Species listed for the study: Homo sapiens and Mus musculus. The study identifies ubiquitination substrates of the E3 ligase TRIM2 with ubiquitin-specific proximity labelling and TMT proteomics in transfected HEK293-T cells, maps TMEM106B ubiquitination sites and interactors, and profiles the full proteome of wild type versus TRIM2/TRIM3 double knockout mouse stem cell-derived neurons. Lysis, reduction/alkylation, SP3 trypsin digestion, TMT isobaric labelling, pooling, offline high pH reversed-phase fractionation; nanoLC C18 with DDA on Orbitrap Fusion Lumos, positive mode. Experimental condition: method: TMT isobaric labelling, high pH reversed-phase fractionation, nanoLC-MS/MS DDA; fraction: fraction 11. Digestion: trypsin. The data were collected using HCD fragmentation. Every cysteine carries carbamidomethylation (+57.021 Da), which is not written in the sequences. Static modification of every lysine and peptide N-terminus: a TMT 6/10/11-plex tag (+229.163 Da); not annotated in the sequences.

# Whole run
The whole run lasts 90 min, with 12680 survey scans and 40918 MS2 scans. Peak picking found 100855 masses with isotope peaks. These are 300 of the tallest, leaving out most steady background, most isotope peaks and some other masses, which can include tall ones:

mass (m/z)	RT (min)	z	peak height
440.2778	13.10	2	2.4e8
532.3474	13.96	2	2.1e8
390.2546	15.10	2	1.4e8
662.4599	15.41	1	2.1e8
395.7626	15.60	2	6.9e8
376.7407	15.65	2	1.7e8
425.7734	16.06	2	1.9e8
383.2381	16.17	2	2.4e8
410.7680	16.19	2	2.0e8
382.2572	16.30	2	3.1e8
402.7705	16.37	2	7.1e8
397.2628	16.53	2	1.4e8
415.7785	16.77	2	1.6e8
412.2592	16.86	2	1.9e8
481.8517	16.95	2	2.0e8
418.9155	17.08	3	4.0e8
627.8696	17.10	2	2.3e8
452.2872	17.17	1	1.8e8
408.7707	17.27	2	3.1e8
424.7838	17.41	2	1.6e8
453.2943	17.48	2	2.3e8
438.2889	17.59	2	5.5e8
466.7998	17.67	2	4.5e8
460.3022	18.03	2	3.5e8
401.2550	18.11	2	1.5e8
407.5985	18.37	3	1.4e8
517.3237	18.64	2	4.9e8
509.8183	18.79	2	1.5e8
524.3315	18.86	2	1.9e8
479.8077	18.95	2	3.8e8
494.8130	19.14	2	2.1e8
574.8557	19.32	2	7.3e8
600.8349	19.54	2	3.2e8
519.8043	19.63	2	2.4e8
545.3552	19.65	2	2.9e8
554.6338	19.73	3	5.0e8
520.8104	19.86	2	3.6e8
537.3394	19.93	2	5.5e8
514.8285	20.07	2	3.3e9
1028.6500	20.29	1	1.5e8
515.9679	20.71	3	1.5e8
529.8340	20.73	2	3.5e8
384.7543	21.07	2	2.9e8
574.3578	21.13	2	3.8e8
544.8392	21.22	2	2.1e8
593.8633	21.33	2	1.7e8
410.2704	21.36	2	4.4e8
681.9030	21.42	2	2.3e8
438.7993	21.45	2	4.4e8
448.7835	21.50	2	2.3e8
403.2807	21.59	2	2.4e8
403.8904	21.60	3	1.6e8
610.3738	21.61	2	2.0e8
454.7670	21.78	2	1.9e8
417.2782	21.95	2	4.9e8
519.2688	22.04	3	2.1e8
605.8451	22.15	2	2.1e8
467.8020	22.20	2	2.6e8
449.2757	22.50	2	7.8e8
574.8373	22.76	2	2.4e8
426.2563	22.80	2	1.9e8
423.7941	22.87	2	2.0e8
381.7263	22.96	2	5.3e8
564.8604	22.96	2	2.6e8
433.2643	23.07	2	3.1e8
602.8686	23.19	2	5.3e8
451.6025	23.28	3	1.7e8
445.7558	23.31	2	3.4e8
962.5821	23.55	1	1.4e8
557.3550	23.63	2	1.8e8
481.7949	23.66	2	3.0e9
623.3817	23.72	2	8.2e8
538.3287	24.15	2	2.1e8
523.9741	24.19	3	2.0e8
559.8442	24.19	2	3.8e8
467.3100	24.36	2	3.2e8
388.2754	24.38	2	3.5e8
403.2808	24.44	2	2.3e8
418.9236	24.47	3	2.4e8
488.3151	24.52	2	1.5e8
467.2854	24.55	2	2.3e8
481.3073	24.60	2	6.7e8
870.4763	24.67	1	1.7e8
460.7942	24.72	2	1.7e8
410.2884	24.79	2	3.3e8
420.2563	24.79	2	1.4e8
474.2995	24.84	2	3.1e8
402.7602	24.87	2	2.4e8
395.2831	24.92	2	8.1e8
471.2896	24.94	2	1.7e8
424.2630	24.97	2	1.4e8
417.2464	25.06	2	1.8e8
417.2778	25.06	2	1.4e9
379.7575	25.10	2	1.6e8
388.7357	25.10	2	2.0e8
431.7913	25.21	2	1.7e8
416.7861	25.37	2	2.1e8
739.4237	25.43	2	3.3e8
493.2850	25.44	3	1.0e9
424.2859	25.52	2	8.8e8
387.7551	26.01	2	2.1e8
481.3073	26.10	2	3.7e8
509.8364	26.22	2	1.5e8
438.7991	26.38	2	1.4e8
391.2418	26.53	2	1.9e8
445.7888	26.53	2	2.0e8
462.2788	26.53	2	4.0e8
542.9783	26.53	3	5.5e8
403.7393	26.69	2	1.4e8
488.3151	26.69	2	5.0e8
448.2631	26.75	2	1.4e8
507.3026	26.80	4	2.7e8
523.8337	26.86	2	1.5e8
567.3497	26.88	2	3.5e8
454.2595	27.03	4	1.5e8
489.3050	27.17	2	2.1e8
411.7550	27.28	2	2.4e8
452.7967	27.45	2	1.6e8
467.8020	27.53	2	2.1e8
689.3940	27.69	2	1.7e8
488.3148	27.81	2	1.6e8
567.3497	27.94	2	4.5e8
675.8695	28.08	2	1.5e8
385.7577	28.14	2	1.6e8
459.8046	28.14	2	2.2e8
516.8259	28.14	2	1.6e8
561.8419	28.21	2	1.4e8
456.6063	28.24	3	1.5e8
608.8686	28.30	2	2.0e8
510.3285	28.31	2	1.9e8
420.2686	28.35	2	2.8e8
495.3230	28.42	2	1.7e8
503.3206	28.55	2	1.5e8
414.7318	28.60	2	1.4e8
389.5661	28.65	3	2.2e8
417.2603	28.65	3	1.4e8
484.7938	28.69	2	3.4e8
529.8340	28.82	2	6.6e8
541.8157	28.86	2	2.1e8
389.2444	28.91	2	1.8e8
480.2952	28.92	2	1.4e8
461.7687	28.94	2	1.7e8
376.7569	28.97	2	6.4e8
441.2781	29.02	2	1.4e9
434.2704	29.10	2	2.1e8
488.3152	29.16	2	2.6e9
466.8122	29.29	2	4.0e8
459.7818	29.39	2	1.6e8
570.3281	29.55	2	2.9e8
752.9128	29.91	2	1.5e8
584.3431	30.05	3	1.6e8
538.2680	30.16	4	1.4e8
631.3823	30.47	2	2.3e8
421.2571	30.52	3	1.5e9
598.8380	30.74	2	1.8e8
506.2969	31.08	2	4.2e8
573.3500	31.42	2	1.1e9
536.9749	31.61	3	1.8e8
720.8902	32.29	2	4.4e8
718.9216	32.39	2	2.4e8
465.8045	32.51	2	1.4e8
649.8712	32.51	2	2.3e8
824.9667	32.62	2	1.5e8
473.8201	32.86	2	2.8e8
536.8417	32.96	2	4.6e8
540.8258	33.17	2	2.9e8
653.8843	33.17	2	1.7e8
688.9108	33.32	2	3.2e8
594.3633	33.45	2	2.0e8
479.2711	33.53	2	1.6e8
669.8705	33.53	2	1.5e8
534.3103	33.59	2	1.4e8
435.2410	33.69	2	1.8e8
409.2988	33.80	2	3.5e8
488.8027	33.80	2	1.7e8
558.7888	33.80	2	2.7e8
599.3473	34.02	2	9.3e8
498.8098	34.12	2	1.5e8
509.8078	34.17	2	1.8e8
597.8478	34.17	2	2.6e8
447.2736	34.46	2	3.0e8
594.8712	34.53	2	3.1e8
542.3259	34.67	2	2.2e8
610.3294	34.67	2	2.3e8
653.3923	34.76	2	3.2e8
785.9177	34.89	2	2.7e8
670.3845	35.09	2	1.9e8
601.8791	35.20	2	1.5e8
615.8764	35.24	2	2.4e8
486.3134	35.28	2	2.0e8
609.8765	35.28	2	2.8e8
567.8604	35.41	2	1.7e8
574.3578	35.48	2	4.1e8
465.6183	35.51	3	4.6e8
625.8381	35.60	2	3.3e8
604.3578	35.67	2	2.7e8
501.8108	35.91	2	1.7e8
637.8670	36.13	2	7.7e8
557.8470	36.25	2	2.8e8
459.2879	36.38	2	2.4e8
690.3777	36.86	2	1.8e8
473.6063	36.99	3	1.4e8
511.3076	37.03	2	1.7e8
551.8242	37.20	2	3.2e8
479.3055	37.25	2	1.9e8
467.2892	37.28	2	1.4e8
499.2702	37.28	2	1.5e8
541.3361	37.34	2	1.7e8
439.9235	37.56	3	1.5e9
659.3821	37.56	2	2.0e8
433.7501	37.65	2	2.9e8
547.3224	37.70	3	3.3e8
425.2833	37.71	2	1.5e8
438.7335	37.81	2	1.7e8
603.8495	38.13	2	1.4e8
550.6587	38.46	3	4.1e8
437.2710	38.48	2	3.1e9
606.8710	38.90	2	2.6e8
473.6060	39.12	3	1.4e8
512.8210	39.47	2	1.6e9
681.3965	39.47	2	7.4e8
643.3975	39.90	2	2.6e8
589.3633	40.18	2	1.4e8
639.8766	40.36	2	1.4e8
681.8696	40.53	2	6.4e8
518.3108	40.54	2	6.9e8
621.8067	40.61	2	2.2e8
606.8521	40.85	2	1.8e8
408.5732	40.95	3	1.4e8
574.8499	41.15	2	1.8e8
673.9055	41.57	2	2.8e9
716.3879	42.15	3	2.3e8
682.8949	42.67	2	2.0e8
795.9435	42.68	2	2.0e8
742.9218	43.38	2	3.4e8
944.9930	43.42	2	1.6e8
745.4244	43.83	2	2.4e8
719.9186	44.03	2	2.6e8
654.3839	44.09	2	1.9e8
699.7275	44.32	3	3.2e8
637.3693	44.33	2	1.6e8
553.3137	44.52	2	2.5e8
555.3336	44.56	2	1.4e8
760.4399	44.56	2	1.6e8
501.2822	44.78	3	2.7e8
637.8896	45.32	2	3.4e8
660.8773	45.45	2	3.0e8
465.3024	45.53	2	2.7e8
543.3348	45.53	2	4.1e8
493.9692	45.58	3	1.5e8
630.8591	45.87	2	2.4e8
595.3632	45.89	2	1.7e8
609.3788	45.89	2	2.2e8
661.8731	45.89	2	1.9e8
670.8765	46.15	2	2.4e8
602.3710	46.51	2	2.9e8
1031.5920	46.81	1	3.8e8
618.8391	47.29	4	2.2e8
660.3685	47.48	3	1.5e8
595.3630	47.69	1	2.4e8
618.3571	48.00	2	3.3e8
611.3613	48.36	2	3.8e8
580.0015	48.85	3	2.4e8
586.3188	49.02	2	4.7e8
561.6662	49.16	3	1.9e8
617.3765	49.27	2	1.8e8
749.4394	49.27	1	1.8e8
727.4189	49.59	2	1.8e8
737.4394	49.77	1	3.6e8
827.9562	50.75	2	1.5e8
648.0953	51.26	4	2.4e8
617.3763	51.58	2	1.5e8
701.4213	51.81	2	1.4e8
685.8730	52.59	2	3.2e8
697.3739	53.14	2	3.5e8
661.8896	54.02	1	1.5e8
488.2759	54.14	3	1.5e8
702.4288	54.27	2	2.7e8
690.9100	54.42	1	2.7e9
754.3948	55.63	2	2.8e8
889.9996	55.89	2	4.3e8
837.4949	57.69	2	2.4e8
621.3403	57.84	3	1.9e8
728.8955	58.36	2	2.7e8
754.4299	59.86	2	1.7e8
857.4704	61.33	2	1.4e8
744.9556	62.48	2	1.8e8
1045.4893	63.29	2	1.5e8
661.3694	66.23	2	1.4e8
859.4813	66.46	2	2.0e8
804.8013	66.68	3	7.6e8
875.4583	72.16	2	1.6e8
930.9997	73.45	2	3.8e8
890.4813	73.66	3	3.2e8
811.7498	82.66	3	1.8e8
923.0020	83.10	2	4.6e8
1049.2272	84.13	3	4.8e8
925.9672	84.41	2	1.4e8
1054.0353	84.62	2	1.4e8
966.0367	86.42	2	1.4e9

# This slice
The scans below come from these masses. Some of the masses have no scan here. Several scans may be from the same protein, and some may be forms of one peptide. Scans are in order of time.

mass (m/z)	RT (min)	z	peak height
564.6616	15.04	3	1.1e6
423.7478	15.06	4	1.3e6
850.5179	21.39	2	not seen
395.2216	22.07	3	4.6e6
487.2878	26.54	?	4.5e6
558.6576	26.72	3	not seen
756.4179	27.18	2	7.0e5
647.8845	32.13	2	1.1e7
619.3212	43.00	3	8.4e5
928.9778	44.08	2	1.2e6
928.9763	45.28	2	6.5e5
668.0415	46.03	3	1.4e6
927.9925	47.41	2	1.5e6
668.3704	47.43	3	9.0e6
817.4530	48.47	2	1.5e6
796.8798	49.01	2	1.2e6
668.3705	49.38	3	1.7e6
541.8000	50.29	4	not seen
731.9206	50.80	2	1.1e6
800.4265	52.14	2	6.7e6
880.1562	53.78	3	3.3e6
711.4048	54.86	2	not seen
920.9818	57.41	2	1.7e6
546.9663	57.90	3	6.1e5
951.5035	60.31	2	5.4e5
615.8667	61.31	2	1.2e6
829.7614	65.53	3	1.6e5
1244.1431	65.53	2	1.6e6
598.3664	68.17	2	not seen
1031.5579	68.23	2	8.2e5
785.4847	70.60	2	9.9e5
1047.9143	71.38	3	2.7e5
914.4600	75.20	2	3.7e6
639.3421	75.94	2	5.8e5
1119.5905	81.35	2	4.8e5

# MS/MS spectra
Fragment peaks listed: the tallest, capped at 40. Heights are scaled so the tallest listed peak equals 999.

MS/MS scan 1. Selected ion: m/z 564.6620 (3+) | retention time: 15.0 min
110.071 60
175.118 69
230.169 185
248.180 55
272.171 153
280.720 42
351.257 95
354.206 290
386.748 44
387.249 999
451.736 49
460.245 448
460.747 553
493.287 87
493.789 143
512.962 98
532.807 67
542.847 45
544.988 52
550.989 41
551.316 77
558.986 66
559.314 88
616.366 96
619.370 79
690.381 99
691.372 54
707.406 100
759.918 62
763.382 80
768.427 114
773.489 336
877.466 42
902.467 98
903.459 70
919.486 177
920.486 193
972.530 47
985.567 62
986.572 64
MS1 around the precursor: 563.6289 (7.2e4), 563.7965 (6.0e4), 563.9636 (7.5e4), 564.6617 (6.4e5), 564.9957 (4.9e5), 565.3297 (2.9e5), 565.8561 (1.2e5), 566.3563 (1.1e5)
Peaks accounted for: 175.118 is y1+, 272.171 is y2+, 707.406 is y6+, 354.206 is y6++, 919.486 is y8+, 460.245 is y8++, 773.489 is b3+, 387.249 is b3++, 985.567 is b5+, 493.287 is b5++, 690.381 is y6-NH3+, 451.736 is y8-NH3++, 558.986 is precursor-NH3+++, 110.071 is immonium H, 230.169 is intact tag, 920.486 is y8+ isotope, 986.572 is b5+ isotope
Candidate: KADPDAAHRPR (90%)
Source protein: RNA demethylase ALKBH5 (Alkbh5, Q3TSG4)

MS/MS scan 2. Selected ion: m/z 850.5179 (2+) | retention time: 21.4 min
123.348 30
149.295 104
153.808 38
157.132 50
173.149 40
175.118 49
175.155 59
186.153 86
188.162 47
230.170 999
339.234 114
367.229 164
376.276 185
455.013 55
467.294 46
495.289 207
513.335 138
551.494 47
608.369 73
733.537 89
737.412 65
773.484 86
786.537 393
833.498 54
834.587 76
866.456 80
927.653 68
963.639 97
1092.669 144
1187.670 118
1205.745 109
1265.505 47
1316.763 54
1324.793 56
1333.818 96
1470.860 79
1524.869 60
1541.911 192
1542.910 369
Peaks accounted for: 376.276 is y1+, 733.537 is y2+, 834.587 is y3+, 963.639 is y4+, 1092.669 is y5+, 1205.745 is y6+, 1333.818 is y7+, 367.229 is b1+, 495.289 is b2+, 608.369 is b3+, 737.412 is b4+, 866.456 is b5+, 1316.763 is y7-NH3+, 339.234 is a1+, 467.294 is a2+, 230.170 is intact tag
Candidate: HQLEETKK (99%)
Source protein: Oxysterol-binding protein 1 (Osbp, Q3B7Z2)

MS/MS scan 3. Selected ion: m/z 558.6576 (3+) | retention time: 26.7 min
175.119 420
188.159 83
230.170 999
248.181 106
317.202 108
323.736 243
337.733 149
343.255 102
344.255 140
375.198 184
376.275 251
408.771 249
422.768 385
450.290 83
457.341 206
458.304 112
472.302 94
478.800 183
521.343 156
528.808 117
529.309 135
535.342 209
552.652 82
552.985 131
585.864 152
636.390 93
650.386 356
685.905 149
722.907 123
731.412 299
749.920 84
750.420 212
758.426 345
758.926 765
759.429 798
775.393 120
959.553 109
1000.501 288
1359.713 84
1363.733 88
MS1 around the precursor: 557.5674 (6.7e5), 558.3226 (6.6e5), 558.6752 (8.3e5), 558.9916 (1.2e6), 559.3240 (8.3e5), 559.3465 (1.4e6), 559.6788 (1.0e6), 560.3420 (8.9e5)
Peaks accounted for: 175.119 is y1+, 375.198 is y3+, 775.393 is y7+, 1000.501 is y9+, 317.202 is b1+, 337.733 is b2++, 450.290 is b4++, 478.800 is b5++, 535.342 is b6++, 585.864 is b7++, 650.386 is b8++, 685.905 is b9++, 750.420 is b10++, 552.652 is precursor-H2O+++, 552.985 is precursor-NH3+++, 230.170 is intact tag
Candidate: SKPQGLTEAER (99%)
Source protein: Nuclear factor NF-kappa-B p100 subunit (Nfkb2, Q9WTK5)

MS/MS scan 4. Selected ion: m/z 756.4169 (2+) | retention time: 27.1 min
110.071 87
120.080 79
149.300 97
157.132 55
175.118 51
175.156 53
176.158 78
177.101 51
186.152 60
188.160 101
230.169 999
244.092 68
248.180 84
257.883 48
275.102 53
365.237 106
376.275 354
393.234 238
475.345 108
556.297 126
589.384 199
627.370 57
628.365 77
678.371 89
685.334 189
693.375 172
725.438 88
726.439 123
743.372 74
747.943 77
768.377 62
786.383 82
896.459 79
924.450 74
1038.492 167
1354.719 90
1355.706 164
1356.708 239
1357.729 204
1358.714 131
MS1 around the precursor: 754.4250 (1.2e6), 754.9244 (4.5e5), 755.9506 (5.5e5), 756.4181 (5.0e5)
Peaks accounted for: 376.275 is y1+, 475.345 is y2+, 589.384 is y3+, 726.439 is y4+, 393.234 is b1+, 556.297 is b2+, 685.334 is b3+, 786.383 is b4+, 768.377 is b4-H2O+, 365.237 is a1+, 110.071 is immonium H, 230.169 is intact tag
Candidate: YYETHNVK (99%)
Source protein: Nucleolar GTP-binding protein 2 (Gnl2, Q99LH1)

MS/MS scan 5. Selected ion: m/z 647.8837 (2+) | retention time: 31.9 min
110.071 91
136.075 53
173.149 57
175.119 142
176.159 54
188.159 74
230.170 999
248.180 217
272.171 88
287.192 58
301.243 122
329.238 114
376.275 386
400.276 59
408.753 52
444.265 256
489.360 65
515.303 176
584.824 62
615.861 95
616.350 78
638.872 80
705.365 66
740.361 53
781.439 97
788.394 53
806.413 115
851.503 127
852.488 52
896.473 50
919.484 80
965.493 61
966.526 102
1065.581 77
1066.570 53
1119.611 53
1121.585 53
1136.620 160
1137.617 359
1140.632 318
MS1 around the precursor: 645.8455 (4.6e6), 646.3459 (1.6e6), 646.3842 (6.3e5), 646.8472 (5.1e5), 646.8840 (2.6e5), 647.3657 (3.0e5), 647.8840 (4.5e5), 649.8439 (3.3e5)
Peaks accounted for: 376.275 is y1+, 489.360 is y2+, 851.503 is y6+, 966.526 is y7+, 329.238 is b1+, 444.265 is b2+, 705.365 is b5+, 806.413 is b6+, 919.484 is b7+, 788.394 is b6-H2O+, 301.243 is a1+, 230.170 is intact tag
Candidate: VDSSSTIK (99%)
Source protein: Zinc finger protein 185 (Znf185, Q62394)

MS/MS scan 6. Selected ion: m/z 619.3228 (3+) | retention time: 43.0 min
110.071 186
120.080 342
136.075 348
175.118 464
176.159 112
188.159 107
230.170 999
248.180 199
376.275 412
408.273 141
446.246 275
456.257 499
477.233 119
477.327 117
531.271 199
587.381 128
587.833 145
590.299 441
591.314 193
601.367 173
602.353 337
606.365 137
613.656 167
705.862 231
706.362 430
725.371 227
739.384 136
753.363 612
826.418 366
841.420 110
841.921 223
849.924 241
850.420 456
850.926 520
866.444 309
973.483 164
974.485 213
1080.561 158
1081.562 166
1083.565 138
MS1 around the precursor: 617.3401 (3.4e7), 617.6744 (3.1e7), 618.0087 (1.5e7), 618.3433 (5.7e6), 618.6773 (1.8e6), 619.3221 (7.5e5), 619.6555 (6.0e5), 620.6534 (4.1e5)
Peaks accounted for: 175.118 is y1+, 456.257 is y4+, 705.862 is y13++, 446.246 is b2+, 590.299 is b4+, 753.363 is b5+, 866.444 is b6+, 841.420 is b14++, 739.384 is y7-NH3+, 826.418 is y8-NH3+, 973.483 is y9-NH3+, 725.371 is a5+, 120.080 is immonium F, 136.075 is immonium Y, 230.170 is intact tag
Candidate: TDSGYLFSGSRPPSR (90%)
Source protein: Transmembrane protein 201 (Tmem201, A2A8U2)

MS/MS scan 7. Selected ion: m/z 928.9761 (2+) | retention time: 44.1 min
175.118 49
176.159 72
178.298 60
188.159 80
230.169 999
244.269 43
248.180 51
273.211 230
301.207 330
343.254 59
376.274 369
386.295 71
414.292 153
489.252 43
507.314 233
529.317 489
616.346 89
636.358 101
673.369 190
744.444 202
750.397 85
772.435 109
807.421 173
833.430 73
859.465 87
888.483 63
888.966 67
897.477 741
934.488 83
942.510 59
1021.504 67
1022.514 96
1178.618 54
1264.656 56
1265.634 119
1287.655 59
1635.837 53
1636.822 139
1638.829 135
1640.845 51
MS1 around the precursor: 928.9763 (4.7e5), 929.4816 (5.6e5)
Peaks accounted for: 376.274 is y1+, 507.314 is y2+, 636.358 is y3+, 750.397 is y4+, 301.207 is b1+, 414.292 is b2+, 529.317 is b3+, 616.346 is b4+, 673.369 is b5+, 772.435 is b6+, 859.465 is b7+, 833.430 is y5-CH4SO+, 934.488 is y6-CH4SO+, 942.510 is b8-H2O+, 273.211 is a1+, 386.295 is a2+, 744.444 is a6+, 230.169 is intact tag
Candidate: ALDSGVSTM[Oxidation]NEMK (99%)
Source protein: Mitochondrial carrier homolog 2 (Mtch2, Q791V5)

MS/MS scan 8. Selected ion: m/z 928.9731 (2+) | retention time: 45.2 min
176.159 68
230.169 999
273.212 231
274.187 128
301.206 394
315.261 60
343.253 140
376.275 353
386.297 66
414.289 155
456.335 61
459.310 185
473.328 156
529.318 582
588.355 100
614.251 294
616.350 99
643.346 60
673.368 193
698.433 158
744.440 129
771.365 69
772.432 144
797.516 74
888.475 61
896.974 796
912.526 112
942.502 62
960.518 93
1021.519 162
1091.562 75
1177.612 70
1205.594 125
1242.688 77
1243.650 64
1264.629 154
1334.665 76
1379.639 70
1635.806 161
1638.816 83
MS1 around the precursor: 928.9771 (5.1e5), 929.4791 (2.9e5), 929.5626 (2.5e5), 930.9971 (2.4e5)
Same precursor as scan 7. A modification may sit on another residue here, which would move the fragments between the two sites. Shared peaks include that scan's b1+, b2+, b3+, b4+, b5+, b6+ and y1+.
Peaks accounted for: 376.275 is y1+, 301.206 is b1+, 414.289 is b2+, 529.318 is b3+, 616.350 is b4+, 673.368 is b5+, 772.432 is b6+, 960.518 is b8+, 1091.562 is b9+, 1205.594 is b10+, 459.310 is y2-CH4SO+, 1021.519 is y7-CH4SO+, 942.502 is b8-H2O+, 273.212 is a1+, 386.297 is a2+, 588.355 is a4+, 744.440 is a6+, 1177.612 is a10+, 896.974 is precursor-CH4SO++, 230.169 is intact tag
Candidate: ALDSGVSTMNEM[Oxidation]K (85%)
Source protein: Mitochondrial carrier homolog 2 (Mtch2, Q791V5)

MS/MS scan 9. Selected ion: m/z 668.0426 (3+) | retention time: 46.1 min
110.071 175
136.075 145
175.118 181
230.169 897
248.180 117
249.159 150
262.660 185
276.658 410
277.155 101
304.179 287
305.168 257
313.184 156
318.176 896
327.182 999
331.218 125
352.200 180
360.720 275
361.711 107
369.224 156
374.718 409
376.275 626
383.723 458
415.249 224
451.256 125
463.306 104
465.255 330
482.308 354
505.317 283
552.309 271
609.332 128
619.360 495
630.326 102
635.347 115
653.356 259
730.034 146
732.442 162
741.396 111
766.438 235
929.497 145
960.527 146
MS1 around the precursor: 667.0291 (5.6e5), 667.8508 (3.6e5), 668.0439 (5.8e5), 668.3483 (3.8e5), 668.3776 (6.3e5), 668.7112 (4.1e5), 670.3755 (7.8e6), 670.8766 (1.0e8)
Peaks accounted for: 376.275 is y1+, 505.317 is y2+, 619.360 is y3+, 732.442 is y4+, 960.527 is y6+, 415.249 is b2+, 552.309 is b3+, 276.658 is b3++, 653.356 is b4+, 327.182 is b4++, 766.438 is b5+, 383.723 is b5++, 929.497 is b6+, 465.255 is b6++, 635.347 is b4-H2O+, 318.176 is b4-H2O++, 374.718 is b5-H2O++, 249.159 is int(IY-CO), 277.155 is int(IY), 352.200 is int(HTI), 110.071 is immonium H, 136.075 is immonium Y, 230.169 is intact tag
Candidate: ANHTIYINNLNEK (99%)
Source protein: U1 small nuclear ribonucleoprotein A (Snrpa, Q62189)

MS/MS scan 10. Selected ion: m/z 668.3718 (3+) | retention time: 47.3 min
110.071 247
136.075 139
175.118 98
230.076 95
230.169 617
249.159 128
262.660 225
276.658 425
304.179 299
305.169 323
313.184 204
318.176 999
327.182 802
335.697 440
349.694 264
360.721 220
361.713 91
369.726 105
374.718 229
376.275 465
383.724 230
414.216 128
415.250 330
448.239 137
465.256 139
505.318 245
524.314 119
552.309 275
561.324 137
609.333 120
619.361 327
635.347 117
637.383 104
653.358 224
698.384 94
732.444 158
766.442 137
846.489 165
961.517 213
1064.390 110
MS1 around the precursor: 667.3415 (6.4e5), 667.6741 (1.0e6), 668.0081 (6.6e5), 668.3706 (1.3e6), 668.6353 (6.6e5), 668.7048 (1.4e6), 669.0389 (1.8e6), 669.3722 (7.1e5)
Against scan 9, the neutral mass is about 0.99 Da heavier. Recurring here: that scan's b4++, b5+, b5++, b6++, y1+, y2+, y3+ and y4+. Moved by the same mass: that scan's y6+ to 961.517.
Peaks accounted for: 376.275 is y1+, 505.318 is y2+, 619.361 is y3+, 732.444 is y4+, 846.489 is y5+, 961.517 is y6+, 415.250 is b2+, 552.309 is b3+, 276.658 is b3++, 653.358 is b4+, 327.182 is b4++, 766.442 is b5+, 383.724 is b5++, 465.256 is b6++, 635.347 is b4-H2O+, 318.176 is b4-H2O++, 374.718 is b5-H2O++, 524.314 is a3+, 230.076 is int(N[Deamidated]N), 110.071 is immonium H, 136.075 is immonium Y, 230.169 is intact tag
Candidate: ANHTIYIN[Deamidated]NLNEK (90%) / ANHTIYINN[Deamidated]LNEK (5%)
Too few site-determining ions to place the modification firmly.
Source protein: U1 small nuclear ribonucleoprotein A (Snrpa, Q62189)

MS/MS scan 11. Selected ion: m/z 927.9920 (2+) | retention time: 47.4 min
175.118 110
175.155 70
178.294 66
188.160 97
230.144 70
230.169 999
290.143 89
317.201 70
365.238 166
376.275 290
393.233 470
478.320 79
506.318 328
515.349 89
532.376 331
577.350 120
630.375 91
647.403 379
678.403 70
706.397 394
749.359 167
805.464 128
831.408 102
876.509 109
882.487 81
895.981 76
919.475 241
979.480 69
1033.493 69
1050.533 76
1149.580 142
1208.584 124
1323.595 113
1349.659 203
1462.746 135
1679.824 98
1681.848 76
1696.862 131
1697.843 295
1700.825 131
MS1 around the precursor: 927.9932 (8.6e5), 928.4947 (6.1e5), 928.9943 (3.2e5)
Peaks accounted for: 376.275 is y1+, 532.376 is y2+, 647.403 is y3+, 979.480 is y6+, 1050.533 is y7+, 1149.580 is y8+, 1349.659 is y10+, 1462.746 is y11+, 393.233 is b1+, 506.318 is b2+, 577.350 is b3+, 706.397 is b4+, 805.464 is b5+, 876.509 is b6+, 1208.584 is b9+, 1323.595 is b10+, 515.349 is y2-NH3+, 630.375 is y3-NH3+, 1033.493 is y7-NH3+, 365.238 is a1+, 478.320 is a2+, 678.403 is a4+, 919.475 is precursor-NH3++, 230.169 is intact tag
Candidate: YLAEVACGDDRK (99%)
Source protein: 14-3-3 protein theta (Ywhaq, P68254)

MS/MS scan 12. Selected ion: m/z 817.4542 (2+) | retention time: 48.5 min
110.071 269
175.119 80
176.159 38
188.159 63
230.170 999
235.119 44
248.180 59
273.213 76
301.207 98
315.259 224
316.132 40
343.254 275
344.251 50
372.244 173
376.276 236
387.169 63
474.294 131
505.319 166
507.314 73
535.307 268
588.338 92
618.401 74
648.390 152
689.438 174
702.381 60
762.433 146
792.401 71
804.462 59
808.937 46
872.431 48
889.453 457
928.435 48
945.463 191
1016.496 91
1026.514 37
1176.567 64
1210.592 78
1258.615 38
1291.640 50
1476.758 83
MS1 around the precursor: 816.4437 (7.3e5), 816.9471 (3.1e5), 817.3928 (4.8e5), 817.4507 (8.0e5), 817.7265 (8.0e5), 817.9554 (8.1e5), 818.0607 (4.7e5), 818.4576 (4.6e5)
Peaks accounted for: 376.276 is y1+, 505.319 is y2+, 618.401 is y3+, 689.438 is y4+, 804.462 is y5+, 1291.640 is y9+, 343.254 is b1+, 474.294 is b2+, 588.338 is b3+, 702.381 is b4+, 945.463 is b6+, 1016.496 is b7+, 1258.615 is b9+, 928.435 is b6-NH3+, 315.259 is a1+, 808.937 is precursor-NH3++, 230.170 is intact tag
Candidate: IMNNQDAIEK (99%)
Source protein: F-box only protein 11 (Fbxo11, Q7TPD1)
Apparently also in the isolation window: AAYLNM[Oxidation]SEDPSHPSMALNTR, 3+, precursor 817.39. Ions: 175.119 is y1+, 372.244 is b2+, 535.307 is b3+, 648.390 is b4+, 762.433 is b5+, 792.401 is y7+, 889.453 is y8+, 1026.514 is y9+, 1210.592 is y11+

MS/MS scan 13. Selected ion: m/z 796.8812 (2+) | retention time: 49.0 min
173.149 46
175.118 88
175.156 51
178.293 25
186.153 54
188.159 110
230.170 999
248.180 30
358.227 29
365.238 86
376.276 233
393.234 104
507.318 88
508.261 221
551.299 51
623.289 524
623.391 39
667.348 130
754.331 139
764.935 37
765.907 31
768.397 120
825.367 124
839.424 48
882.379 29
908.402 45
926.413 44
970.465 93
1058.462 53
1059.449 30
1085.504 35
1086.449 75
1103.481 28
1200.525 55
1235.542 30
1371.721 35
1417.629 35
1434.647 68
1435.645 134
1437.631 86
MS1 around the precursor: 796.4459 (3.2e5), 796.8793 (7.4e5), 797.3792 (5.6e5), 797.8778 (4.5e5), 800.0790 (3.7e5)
Peaks accounted for: 376.276 is y1+, 507.318 is y2+, 667.348 is y3+, 768.397 is y4+, 839.424 is y5+, 970.465 is y6+, 1085.504 is y7+, 1200.525 is y8+, 393.234 is b1+, 508.261 is b2+, 623.289 is b3+, 754.331 is b4+, 825.367 is b5+, 926.413 is b6+, 1086.449 is b7+, 908.402 is b6-H2O+, 365.238 is a1+, 230.170 is intact tag
Candidate: YDDMATCMK (99%)
Source protein: 14-3-3 protein theta (Ywhaq, P68254)

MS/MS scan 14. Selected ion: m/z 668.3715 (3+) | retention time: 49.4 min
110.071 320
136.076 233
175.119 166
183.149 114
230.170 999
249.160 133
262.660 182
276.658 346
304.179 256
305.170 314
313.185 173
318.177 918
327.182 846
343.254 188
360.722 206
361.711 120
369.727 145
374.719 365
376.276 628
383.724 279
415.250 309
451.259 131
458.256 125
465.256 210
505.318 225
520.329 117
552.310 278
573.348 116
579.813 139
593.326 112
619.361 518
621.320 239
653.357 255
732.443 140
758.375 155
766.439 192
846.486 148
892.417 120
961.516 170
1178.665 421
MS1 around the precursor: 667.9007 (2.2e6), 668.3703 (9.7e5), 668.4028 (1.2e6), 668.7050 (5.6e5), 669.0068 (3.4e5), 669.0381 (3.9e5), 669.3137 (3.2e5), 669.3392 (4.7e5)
Same precursor as scan 10, but 2 min later. Recurring here: that scan's b5++, b6++, y1+, y2+, y3+, y4+, y5+ and y6+.
Peaks accounted for: 376.276 is y1+, 505.318 is y2+, 619.361 is y3+, 732.443 is y4+, 846.486 is y5+, 961.516 is y6+, 415.250 is b2+, 552.310 is b3+, 276.658 is b3++, 653.357 is b4+, 327.182 is b4++, 766.439 is b5+, 383.724 is b5++, 465.256 is b6++, 318.177 is b4-H2O++, 374.719 is b5-H2O++, 110.071 is immonium H, 136.076 is immonium Y, 230.170 is intact tag
Candidate: ANHTIYIN[Deamidated]NLNEK (95%) / ANHTIYINN[Deamidated]LNEK (5%)
Too few site-determining ions to place the modification firmly.
Source protein: U1 small nuclear ribonucleoprotein A (Snrpa, Q62189)

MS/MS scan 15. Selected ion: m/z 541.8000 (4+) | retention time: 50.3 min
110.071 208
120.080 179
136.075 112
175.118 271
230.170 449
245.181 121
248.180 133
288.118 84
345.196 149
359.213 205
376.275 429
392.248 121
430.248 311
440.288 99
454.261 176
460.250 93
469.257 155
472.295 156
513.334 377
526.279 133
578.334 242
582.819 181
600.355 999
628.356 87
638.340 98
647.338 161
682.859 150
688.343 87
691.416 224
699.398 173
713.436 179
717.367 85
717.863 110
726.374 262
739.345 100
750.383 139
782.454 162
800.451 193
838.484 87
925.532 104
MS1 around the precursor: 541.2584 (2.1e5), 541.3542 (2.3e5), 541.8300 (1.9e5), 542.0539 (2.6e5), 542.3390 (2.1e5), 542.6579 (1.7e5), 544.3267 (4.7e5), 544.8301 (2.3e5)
Peaks accounted for: 376.275 is y1+, 513.334 is y2+, 628.356 is y3+, 699.398 is y4+, 800.451 is y5+, 469.257 is y6++, 526.279 is y7++, 582.819 is y8++, 647.338 is y9++, 726.374 is y11++, 359.213 is b1+, 430.248 is b2+, 600.355 is b4+, 713.436 is b5+, 460.250 is y6-H2O++, 638.340 is y9-H2O++, 717.367 is y11-H2O++, 717.863 is y11-NH3++, 782.454 is b6-H2O+, 288.118 is int(SAE), 110.071 is immonium H, 230.170 is intact tag
Candidate: EALGLSAELNHTADHK (99%)
Source protein: N-alpha-acetyltransferase 16, NatA auxiliary subunit (Naa16, Q9DBB4)

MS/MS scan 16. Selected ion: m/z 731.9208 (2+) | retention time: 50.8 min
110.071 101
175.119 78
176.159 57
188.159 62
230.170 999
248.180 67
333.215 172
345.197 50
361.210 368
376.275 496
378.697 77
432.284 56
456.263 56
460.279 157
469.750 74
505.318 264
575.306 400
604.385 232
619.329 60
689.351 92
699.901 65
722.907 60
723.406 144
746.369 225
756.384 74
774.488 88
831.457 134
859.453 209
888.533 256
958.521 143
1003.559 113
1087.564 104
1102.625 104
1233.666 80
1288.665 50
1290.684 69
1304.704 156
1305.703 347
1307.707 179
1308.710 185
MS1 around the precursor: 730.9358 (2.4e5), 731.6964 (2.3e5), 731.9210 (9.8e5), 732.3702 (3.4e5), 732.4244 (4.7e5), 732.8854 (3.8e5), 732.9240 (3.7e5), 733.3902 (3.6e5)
Peaks accounted for: 376.275 is y1+, 505.318 is y2+, 604.385 is y3+, 774.488 is y5+, 888.533 is y6+, 1003.559 is y7+, 1102.625 is y8+, 361.210 is b1+, 460.279 is b2+, 575.306 is b3+, 689.351 is b4+, 746.369 is b5+, 859.453 is b6+, 958.521 is b7+, 1087.564 is b8+, 333.215 is a1+, 432.284 is a2+, 831.457 is a6+, 722.907 is precursor-H2O++, 723.406 is precursor-NH3++, 230.170 is intact tag
Candidate: MVDNGIVEK (99%)
Source protein: Rap1 GTPase-GDP dissociation stimulator 1 (Rap1gds1, E9Q912)

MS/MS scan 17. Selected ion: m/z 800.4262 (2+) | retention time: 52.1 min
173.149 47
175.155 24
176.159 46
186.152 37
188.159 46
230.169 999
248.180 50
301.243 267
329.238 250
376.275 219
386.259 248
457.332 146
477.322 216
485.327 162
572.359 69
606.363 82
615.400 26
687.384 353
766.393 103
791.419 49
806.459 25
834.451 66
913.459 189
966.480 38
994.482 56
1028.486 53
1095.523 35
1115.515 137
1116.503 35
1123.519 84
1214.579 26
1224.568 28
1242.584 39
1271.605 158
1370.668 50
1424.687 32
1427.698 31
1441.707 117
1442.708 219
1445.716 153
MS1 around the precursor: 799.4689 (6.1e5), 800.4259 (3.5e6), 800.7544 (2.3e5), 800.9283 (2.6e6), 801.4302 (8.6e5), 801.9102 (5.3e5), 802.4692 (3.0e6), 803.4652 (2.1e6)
Peaks accounted for: 376.275 is y1+, 477.322 is y2+, 606.363 is y3+, 766.393 is y4+, 913.459 is y5+, 1028.486 is y6+, 1115.515 is y7+, 1214.579 is y8+, 1271.605 is y9+, 329.238 is b1+, 386.259 is b2+, 485.327 is b3+, 572.359 is b4+, 687.384 is b5+, 834.451 is b6+, 994.482 is b7+, 1123.519 is b8+, 1224.568 is b9+, 301.243 is a1+, 457.332 is a3+, 806.459 is a6+, 1095.523 is a8+, 791.419 is precursor-H2O++, 230.169 is intact tag
Candidate: VGVSDFCETK (99%)
Source protein: DNA-directed RNA polymerase II subunit RPB2 (Polr2b, Q8CFI7)

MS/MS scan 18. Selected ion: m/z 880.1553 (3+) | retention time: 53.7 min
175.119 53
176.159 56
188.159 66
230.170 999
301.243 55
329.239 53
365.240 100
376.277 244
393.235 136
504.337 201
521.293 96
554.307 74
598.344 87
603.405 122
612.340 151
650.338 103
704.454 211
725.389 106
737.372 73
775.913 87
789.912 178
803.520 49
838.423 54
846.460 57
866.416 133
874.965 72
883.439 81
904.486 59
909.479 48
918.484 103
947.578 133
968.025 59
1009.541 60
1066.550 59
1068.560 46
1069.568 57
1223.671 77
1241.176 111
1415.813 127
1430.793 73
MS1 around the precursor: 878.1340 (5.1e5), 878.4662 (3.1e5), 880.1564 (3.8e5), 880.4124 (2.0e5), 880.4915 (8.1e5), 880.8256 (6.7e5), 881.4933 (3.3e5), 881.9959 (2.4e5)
Peaks accounted for: 376.277 is y1+, 504.337 is y2+, 603.405 is y3+, 704.454 is y4+, 803.520 is y5+, 947.578 is y7+, 1415.813 is y11+, 393.235 is b1+, 521.293 is b2+, 650.338 is b3+, 737.372 is b4+, 866.416 is b5+, 1223.671 is b6+, 612.340 is b6++, 725.389 is b8++, 789.912 is b9++, 846.460 is b10++, 874.965 is b11++, 918.484 is b12++, 968.025 is b13++, 909.479 is b12-H2O++, 1009.541 is b14-H2O++, 365.240 is a1+, 838.423 is a5+, 230.170 is intact tag
Candidate: YQESEKPEELGSVTVQK (99%)
Source protein: Mitochondrial carrier homolog 2 (Mtch2, Q791V5)

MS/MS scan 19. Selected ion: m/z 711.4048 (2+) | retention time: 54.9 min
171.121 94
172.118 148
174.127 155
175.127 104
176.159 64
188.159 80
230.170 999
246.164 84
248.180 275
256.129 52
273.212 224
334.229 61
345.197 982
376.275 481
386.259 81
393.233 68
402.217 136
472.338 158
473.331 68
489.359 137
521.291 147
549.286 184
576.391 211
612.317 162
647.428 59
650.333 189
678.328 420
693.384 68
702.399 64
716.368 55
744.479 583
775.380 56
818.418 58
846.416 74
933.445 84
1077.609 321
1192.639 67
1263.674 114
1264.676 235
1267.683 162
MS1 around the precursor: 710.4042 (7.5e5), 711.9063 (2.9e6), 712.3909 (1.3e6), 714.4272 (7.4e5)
Peaks accounted for: no ion series assigned
Candidate: unassigned

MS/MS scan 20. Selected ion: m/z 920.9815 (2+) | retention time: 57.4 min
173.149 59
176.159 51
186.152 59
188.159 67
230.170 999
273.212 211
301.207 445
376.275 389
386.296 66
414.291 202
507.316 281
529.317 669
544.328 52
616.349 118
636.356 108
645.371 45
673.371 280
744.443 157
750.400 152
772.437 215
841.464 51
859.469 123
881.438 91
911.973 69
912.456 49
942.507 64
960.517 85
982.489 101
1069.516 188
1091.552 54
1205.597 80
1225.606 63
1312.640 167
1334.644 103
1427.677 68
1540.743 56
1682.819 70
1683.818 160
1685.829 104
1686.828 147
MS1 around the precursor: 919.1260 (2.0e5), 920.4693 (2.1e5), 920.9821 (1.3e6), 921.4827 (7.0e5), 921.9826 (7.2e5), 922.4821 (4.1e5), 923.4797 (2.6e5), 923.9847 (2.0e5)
Compared with scan 8, the neutral mass is about 15.98 Da lighter. Recurring here: scan 8's b3+, b4+, b5+, b6+, b8+, b9+, b10+ and y1+.
Peaks accounted for: 376.275 is y1+, 507.316 is y2+, 636.356 is y3+, 750.400 is y4+, 881.438 is y5+, 982.489 is y6+, 1069.516 is y7+, 1225.606 is y9+, 1312.640 is y10+, 1427.677 is y11+, 1540.743 is y12+, 301.207 is b1+, 414.291 is b2+, 529.317 is b3+, 616.349 is b4+, 673.371 is b5+, 772.437 is b6+, 859.469 is b7+, 960.517 is b8+, 1091.552 is b9+, 1205.597 is b10+, 1334.644 is b11+, 841.464 is b7-H2O+, 942.507 is b8-H2O+, 273.212 is a1+, 386.296 is a2+, 645.371 is a5+, 744.443 is a6+, 911.973 is precursor-H2O++, 230.170 is intact tag
Candidate: ALDSGVSTMNEMK (99%)
Source protein: Mitochondrial carrier homolog 2 (Mtch2, Q791V5)

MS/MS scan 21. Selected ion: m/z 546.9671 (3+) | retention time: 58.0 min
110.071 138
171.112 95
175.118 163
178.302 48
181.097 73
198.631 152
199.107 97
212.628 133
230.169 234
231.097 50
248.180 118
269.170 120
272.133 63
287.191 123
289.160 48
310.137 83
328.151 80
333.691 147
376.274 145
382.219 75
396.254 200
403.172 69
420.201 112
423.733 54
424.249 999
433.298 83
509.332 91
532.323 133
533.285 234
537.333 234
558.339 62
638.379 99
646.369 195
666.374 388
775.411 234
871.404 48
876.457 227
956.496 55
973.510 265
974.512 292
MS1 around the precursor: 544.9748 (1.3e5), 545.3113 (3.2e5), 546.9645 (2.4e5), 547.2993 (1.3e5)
Peaks accounted for: 175.118 is y1+, 289.160 is y2+, 420.201 is y3+, 533.285 is y4+, 646.369 is y5+, 775.411 is y6+, 876.457 is y7+, 973.510 is y8+, 287.191 is b1+, 424.249 is b2+, 212.628 is b2++, 537.333 is b3+, 269.170 is b3++, 666.374 is b4+, 333.691 is b4++, 382.219 is b5++, 272.133 is y2-NH3+, 403.172 is y3-NH3+, 423.733 is b6-H2O++, 396.254 is a2+, 638.379 is a4+, 171.112 is int(PT-CO), 181.097 is int(PT-H2O), 199.107 is int(PT), 231.097 is int(TE), 310.137 is int(EPT-H2O), 328.151 is int(EPT), 110.071 is immonium H, 230.169 is intact tag, 974.512 is y8+ isotope
Candidate: GHLEPTELLMNR (99%)
Source protein: Zinc finger E-box-binding homeobox 2 (Zeb2, Q9R0G7)

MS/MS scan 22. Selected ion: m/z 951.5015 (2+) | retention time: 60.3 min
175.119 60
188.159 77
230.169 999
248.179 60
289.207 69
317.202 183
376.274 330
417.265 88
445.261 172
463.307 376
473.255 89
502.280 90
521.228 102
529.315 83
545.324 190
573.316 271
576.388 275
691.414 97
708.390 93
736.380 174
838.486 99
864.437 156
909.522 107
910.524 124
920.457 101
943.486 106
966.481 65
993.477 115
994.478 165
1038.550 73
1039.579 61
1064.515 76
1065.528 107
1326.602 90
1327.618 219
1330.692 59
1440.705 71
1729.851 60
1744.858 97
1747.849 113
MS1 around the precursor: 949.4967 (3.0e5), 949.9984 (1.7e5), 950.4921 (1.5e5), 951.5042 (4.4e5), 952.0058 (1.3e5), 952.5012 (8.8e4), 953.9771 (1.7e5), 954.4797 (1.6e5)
Peaks accounted for: 376.274 is y1+, 463.307 is y2+, 576.388 is y3+, 691.414 is y4+, 838.486 is y5+, 909.522 is y6+, 1038.550 is y7+, 317.202 is b1+, 445.261 is b2+, 502.280 is b3+, 573.316 is b4+, 736.380 is b5+, 864.437 is b6+, 993.477 is b7+, 1064.515 is b8+, 1326.602 is b10+, 1440.705 is y11-NH3+, 289.207 is a1+, 417.265 is a2+, 545.324 is a4+, 230.169 is intact tag, 910.524 is y6+ isotope
Candidate: SQGAYQEAFDISK (99%)
Source protein: 14-3-3 protein theta (Ywhaq, P68254)

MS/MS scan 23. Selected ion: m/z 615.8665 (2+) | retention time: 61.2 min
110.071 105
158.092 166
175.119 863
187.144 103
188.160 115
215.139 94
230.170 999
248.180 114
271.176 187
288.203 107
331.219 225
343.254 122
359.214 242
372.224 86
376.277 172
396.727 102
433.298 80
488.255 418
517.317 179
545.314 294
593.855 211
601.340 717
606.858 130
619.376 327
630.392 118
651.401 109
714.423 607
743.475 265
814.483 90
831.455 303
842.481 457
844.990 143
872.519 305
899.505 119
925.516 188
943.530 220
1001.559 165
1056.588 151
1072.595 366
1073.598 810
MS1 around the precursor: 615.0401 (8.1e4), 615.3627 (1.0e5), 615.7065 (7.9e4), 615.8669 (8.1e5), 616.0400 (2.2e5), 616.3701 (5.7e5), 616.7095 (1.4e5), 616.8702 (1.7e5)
Peaks accounted for: 175.119 is y1+, 288.203 is y2+, 630.392 is y5+, 743.475 is y6+, 872.519 is y7+, 359.214 is b1+, 488.255 is b2+, 601.340 is b3+, 714.423 is b4+, 842.481 is b5+, 943.530 is b6+, 158.092 is y1-NH3+, 271.176 is y2-NH3+, 372.224 is y3-NH3+, 925.516 is b6-H2O+, 331.219 is a1+, 814.483 is a5+, 606.858 is precursor-H2O++, 187.144 is int(TL-CO), 215.139 is int(TL), 230.170 is intact tag
Candidate: EELLQTLR (99%)
Source protein: Cytoplasmic tRNA 2-thiolation protein 2 (Ctu2, Q3U308)

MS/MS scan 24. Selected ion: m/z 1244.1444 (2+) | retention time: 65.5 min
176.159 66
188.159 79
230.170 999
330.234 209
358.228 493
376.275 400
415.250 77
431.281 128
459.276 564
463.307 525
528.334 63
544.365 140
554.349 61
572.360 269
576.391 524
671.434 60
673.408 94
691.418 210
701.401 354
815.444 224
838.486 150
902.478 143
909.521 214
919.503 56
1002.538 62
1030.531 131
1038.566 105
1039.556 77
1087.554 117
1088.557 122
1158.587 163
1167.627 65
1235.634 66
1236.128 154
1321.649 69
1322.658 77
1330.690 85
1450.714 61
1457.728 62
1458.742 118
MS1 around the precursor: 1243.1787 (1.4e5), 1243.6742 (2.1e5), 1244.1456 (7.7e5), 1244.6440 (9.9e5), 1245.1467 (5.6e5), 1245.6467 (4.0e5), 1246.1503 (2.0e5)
Against scan 22, this peptide measures about 585.29 Da heavier. Shared peaks include that scan's y1+, y2+, y3+, y4+, y5+, y6+ and y7+. Moved by the same mass: that scan's b1+ to 902.478 (b6+ here), b2+ to 1030.531 (b7+ here), b3+ to 1087.554 (b8+ here), b4+ to 1158.587 (b9+ here), b5+ to 1321.649 (b10+ here).
Peaks accounted for: 376.275 is y1+, 463.307 is y2+, 576.391 is y3+, 691.418 is y4+, 838.486 is y5+, 909.521 is y6+, 1038.566 is y7+, 358.228 is b1+, 459.276 is b2+, 572.360 is b3+, 701.401 is b4+, 815.444 is b5+, 902.478 is b6+, 1030.531 is b7+, 1087.554 is b8+, 1158.587 is b9+, 1321.649 is b10+, 673.408 is y4-H2O+, 554.349 is b3-H2O+, 330.234 is a1+, 431.281 is a2+, 544.365 is a3+, 1002.538 is a7+, 1235.634 is precursor-NH3++, 230.170 is intact tag, 1088.557 is b8+ isotope, 1236.128 is precursor-NH3++ isotope, 1322.658 is b10+ isotope
Candidate: QTIENSQGAYQEAFDISK (99%)
Source protein: 14-3-3 protein theta (Ywhaq, P68254)

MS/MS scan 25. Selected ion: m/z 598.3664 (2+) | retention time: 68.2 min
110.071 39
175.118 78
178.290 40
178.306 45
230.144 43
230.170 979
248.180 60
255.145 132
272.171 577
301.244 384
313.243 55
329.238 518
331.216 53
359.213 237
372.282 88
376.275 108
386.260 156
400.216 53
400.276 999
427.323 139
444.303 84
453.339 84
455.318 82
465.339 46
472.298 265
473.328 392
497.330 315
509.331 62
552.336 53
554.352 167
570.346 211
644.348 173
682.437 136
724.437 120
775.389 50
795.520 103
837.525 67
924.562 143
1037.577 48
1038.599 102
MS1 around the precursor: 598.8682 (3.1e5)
Peaks accounted for: 175.118 is y1+, 272.171 is y2+, 724.437 is y6+, 837.525 is y7+, 359.213 is b1+, 472.298 is b2+, 682.437 is b4+, 795.520 is b5+, 924.562 is b6+, 255.145 is y2-NH3+, 331.216 is a1+, 444.303 is a2+, 230.170 is intact tag
Candidate: EIPLLEPR (99%)
Source protein: Poly(A) RNA polymerase GLD2 (Tent2, Q91YI6)

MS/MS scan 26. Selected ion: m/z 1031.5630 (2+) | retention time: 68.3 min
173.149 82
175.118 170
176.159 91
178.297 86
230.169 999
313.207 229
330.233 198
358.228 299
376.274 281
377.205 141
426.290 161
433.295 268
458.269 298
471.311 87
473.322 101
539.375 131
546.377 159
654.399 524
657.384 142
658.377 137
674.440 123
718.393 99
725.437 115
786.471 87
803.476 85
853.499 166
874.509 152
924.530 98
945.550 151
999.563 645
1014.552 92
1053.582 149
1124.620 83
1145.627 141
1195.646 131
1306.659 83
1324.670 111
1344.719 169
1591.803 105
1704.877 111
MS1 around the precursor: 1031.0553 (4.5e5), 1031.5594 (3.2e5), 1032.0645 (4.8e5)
Peaks accounted for: 376.274 is y1+, 433.295 is y2+, 546.377 is y3+, 674.440 is y4+, 803.476 is y5+, 874.509 is y6+, 945.550 is y7+, 1145.627 is y9+, 1344.719 is y11+, 377.205 is b1+, 718.393 is b4+, 426.290 is b2-CH4SO+, 539.375 is b3-CH4SO+, 654.399 is b4-CH4SO+, 725.437 is b5-CH4SO+, 924.530 is b7-CH4SO+, 1195.646 is b10-CH4SO+, 999.563 is precursor-CH4SO++, 230.169 is intact tag
Candidate: M[Oxidation]LIDAQAEAAEQLGK (99%)
Source protein: Rap1 GTPase-GDP dissociation stimulator 1 (Rap1gds1, E9Q912)

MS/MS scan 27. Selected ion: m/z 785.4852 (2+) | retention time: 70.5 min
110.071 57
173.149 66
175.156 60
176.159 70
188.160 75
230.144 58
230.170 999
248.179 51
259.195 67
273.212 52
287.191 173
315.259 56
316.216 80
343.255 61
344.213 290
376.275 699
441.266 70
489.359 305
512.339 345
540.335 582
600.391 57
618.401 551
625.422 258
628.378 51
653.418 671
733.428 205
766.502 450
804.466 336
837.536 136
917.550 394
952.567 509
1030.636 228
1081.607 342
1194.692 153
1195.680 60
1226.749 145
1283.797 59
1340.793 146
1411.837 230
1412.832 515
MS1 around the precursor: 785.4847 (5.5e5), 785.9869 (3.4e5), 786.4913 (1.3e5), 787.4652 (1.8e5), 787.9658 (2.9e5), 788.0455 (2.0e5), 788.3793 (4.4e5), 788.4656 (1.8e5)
Peaks accounted for: 376.275 is y1+, 489.359 is y2+, 618.401 is y3+, 733.428 is y4+, 804.466 is y5+, 917.550 is y6+, 1030.636 is y7+, 1226.749 is y9+, 287.191 is b1+, 344.213 is b2+, 441.266 is b3+, 540.335 is b4+, 653.418 is b5+, 766.502 is b6+, 837.536 is b7+, 952.567 is b8+, 1081.607 is b9+, 1194.692 is b10+, 600.391 is y3-H2O+, 259.195 is a1+, 316.216 is a2+, 512.339 is a4+, 625.422 is a5+, 230.170 is intact tag
Candidate: GGPVILADEIK (99%)
Source protein: Arfaptin-1 (Arfip1, G5E8V9)

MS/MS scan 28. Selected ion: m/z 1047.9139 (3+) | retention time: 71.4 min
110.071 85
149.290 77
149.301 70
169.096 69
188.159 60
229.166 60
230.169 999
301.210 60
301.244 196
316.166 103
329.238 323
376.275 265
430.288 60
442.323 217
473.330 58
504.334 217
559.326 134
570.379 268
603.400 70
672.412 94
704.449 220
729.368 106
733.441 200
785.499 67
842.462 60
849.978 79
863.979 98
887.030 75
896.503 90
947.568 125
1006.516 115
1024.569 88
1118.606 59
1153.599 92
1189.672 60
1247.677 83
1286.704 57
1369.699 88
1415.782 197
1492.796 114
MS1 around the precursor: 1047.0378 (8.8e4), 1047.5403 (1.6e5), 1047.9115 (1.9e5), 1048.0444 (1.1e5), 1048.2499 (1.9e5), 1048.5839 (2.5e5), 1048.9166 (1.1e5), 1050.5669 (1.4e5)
Against scan 18, this peptide measures about 503.28 Da heavier. Shared peaks include that scan's y1+, y2+, y3+, y4+, y7+ and y11+. Shifted by that mass, divided by the ion's charge: scan 18's b1+ to 896.503 (b5+ here), b2+ to 1024.569 (b6+ here), b3+ to 1153.599 (b7+ here), b5+ to 1369.699 (b9+ here), b6++ to 863.979 (b10++ here).
Peaks accounted for: 376.275 is y1+, 504.334 is y2+, 603.400 is y3+, 704.449 is y4+, 947.568 is y7+, 1415.782 is y11+, 887.030 is y12++, 329.238 is b1+, 442.323 is b2+, 570.379 is b3+, 733.441 is b4+, 896.503 is b5+, 1024.569 is b6+, 1153.599 is b7+, 1369.699 is b9+, 863.979 is b10++, 785.499 is y5-H2O+, 301.244 is a1+, 230.169 is intact tag
Candidate: VLQYYQESEKPEELGSVTVQK (99%)
Source protein: Mitochondrial carrier homolog 2 (Mtch2, Q791V5)

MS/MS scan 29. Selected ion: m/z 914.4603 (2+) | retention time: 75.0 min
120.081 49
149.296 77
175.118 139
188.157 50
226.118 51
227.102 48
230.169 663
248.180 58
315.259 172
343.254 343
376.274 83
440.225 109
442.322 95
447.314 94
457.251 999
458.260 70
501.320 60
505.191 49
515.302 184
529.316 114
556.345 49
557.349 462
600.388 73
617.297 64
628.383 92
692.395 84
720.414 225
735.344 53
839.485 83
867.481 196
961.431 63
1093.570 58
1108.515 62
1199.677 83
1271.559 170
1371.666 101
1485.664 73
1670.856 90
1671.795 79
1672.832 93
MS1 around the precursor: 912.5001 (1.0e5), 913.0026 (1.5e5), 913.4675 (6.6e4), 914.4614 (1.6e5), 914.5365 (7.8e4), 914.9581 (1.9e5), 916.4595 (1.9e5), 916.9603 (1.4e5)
Peaks accounted for: 175.118 is y1+, 457.251 is y4+, 735.344 is y6+, 961.431 is y8+, 1108.515 is y9+, 1271.559 is y10+, 1485.664 is y12+, 343.254 is b1+, 442.322 is b2+, 557.349 is b3+, 720.414 is b4+, 867.481 is b5+, 1093.570 is b7+, 1371.666 is b9+, 440.225 is y4-NH3+, 315.259 is a1+, 839.485 is a5+, 226.118 is int(PQ), 227.102 is int(PE), 505.191 is int(PEYD), 120.081 is immonium F, 230.169 is intact tag
Candidate: LVDYFPEYDGPQR (99%)
Source protein: Guanine nucleotide-binding protein G(q) subunit alpha (Gnaq, P21279)

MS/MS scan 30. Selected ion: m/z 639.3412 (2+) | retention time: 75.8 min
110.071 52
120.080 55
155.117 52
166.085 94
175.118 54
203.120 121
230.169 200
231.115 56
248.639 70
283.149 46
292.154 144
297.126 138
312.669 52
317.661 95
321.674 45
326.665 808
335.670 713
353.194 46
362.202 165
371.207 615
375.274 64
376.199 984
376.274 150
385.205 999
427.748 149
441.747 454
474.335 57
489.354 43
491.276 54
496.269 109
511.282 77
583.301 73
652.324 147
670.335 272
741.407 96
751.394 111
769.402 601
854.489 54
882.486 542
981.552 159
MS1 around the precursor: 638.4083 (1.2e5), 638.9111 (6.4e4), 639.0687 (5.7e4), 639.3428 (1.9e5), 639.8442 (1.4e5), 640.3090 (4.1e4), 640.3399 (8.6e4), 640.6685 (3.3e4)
Peaks accounted for: 166.085 is y1+, 297.126 is y2+, 496.269 is b2+, 583.301 is b3+, 670.335 is b4+, 335.670 is b4++, 769.402 is b5+, 385.205 is b5++, 882.486 is b6+, 441.747 is b6++, 981.552 is b7+, 491.276 is b7++, 652.324 is b4-H2O+, 326.665 is b4-H2O++, 751.394 is b5-H2O+, 376.199 is b5-H2O++, 741.407 is a5+, 854.489 is a6+, 203.120 is int(VM-CO), 231.115 is int(VM), 110.071 is immonium H, 120.080 is immonium F, 230.169 is intact tag
Candidate: EHSSVLVMF (99%)
Source protein: Protein disulfide-isomerase A5 (Pdia5, Q921X9)

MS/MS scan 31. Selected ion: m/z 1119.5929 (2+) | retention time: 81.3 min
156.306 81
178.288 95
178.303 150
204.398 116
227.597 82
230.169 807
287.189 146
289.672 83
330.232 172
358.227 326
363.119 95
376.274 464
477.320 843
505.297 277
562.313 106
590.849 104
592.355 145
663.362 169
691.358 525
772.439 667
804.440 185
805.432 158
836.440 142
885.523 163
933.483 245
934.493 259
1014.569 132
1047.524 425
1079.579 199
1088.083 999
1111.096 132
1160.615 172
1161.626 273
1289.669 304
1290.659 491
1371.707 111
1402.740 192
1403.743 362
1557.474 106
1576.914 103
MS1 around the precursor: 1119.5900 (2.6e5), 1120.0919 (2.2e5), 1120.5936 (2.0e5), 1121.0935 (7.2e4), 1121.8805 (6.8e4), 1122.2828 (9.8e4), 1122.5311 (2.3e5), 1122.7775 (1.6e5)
Peaks accounted for: 376.274 is y1+, 477.320 is y2+, 592.355 is y3+, 836.440 is y5+, 287.189 is b1+, 358.227 is b2+, 505.297 is b3+, 562.313 is b4+, 691.358 is b5+, 804.440 is b6+, 933.483 is b7+, 1047.524 is b8+, 1160.615 is b9+, 1289.669 is b10+, 1402.740 is b11+, 772.439 is y5-CH4SO+, 885.523 is y6-CH4SO+, 1014.569 is y7-CH4SO+, 330.232 is a2+, 663.362 is a5+, 1111.096 is precursor-NH3++, 230.169 is intact tag, 934.493 is b7+ isotope
Candidate: GAFGEIENIELPM[Oxidation]DTK (95%)
Source protein: Heterogeneous nuclear ribonucleoprotein D-like (Hnrnpdl, Q9Z130)

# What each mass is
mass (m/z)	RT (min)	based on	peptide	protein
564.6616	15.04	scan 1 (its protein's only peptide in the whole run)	KADPDAAHRPR	Alkbh5 (rests on one peptide)
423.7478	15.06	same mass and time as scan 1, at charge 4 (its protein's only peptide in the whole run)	KADPDAAHRPR	Alkbh5 (rests on one peptide)
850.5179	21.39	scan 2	HQLEETKK	Osbp
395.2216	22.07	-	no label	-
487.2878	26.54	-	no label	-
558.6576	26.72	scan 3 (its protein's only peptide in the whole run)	SKPQGLTEAER	Nfkb2 (rests on one peptide)
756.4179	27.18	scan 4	YYETHNVK	Gnl2
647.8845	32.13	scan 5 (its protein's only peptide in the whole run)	VDSSSTIK	Znf185 (rests on one peptide)
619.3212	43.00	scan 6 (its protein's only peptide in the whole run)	TDSGYLFSGSRPPSR	Tmem201 (rests on one peptide)
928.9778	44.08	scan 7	ALDSGVSTM[Oxidation]NEMK	Mtch2
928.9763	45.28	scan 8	ALDSGVSTMNEM[Oxidation]K	Mtch2
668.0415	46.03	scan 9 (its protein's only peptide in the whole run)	ANHTIYINNLNEK	Snrpa (rests on one peptide)
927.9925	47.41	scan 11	YLAEVACGDDRK	Ywhaq
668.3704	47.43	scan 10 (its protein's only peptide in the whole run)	ANHTIYIN[Deamidated]NLNEK (site uncertain)	Snrpa (rests on one peptide)
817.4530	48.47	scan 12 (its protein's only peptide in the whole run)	IMNNQDAIEK	Fbxo11 (rests on one peptide)
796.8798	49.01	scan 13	YDDMATCMK	Ywhaq
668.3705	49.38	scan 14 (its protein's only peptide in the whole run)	ANHTIYIN[Deamidated]NLNEK (site uncertain)	Snrpa (rests on one peptide)
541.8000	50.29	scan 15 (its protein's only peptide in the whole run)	EALGLSAELNHTADHK	Naa16 (rests on one peptide)
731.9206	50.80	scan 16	MVDNGIVEK	Rap1gds1
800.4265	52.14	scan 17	VGVSDFCETK	Polr2b
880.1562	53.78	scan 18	YQESEKPEELGSVTVQK	Mtch2
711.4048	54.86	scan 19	no label	-
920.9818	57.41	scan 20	ALDSGVSTMNEMK	Mtch2
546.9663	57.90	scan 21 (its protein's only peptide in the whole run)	GHLEPTELLMNR	Zeb2 (rests on one peptide)
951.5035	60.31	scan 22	SQGAYQEAFDISK	Ywhaq
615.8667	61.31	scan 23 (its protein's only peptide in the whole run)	EELLQTLR	Ctu2 (rests on one peptide)
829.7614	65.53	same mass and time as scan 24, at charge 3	QTIENSQGAYQEAFDISK	Ywhaq
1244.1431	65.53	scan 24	QTIENSQGAYQEAFDISK	Ywhaq
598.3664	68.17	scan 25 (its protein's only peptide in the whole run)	EIPLLEPR	Tent2 (rests on one peptide)
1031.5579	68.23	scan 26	M[Oxidation]LIDAQAEAAEQLGK	Rap1gds1
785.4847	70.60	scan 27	GGPVILADEIK	Arfip1
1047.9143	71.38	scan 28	VLQYYQESEKPEELGSVTVQK	Mtch2
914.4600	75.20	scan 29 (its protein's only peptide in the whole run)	LVDYFPEYDGPQR	Gnaq (rests on one peptide)
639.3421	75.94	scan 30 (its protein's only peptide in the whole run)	EHSSVLVMF	Pdia5 (rests on one peptide)
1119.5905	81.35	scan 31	GAFGEIENIELPM[Oxidation]DTK	Hnrnpdl

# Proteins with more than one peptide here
- Scans 7, 8, 18, 20 and 28: 3 peptides of Mitochondrial carrier homolog 2 (Mtch2, Q791V5). These scans cover residues 91-111 and 207-219 of its 303 residues.
- Scans 11, 13, 22 and 24: 4 peptides of 14-3-3 protein theta (Ywhaq, P68254). These scans cover residues 19-27 and 128-157 of its 245 residues.
- Scans 16 and 26: 2 peptides of Rap1 GTPase-GDP dissociation stimulator 1 (Rap1gds1, E9Q912). These scans cover residues 353-361 and 428-442 of its 607 residues.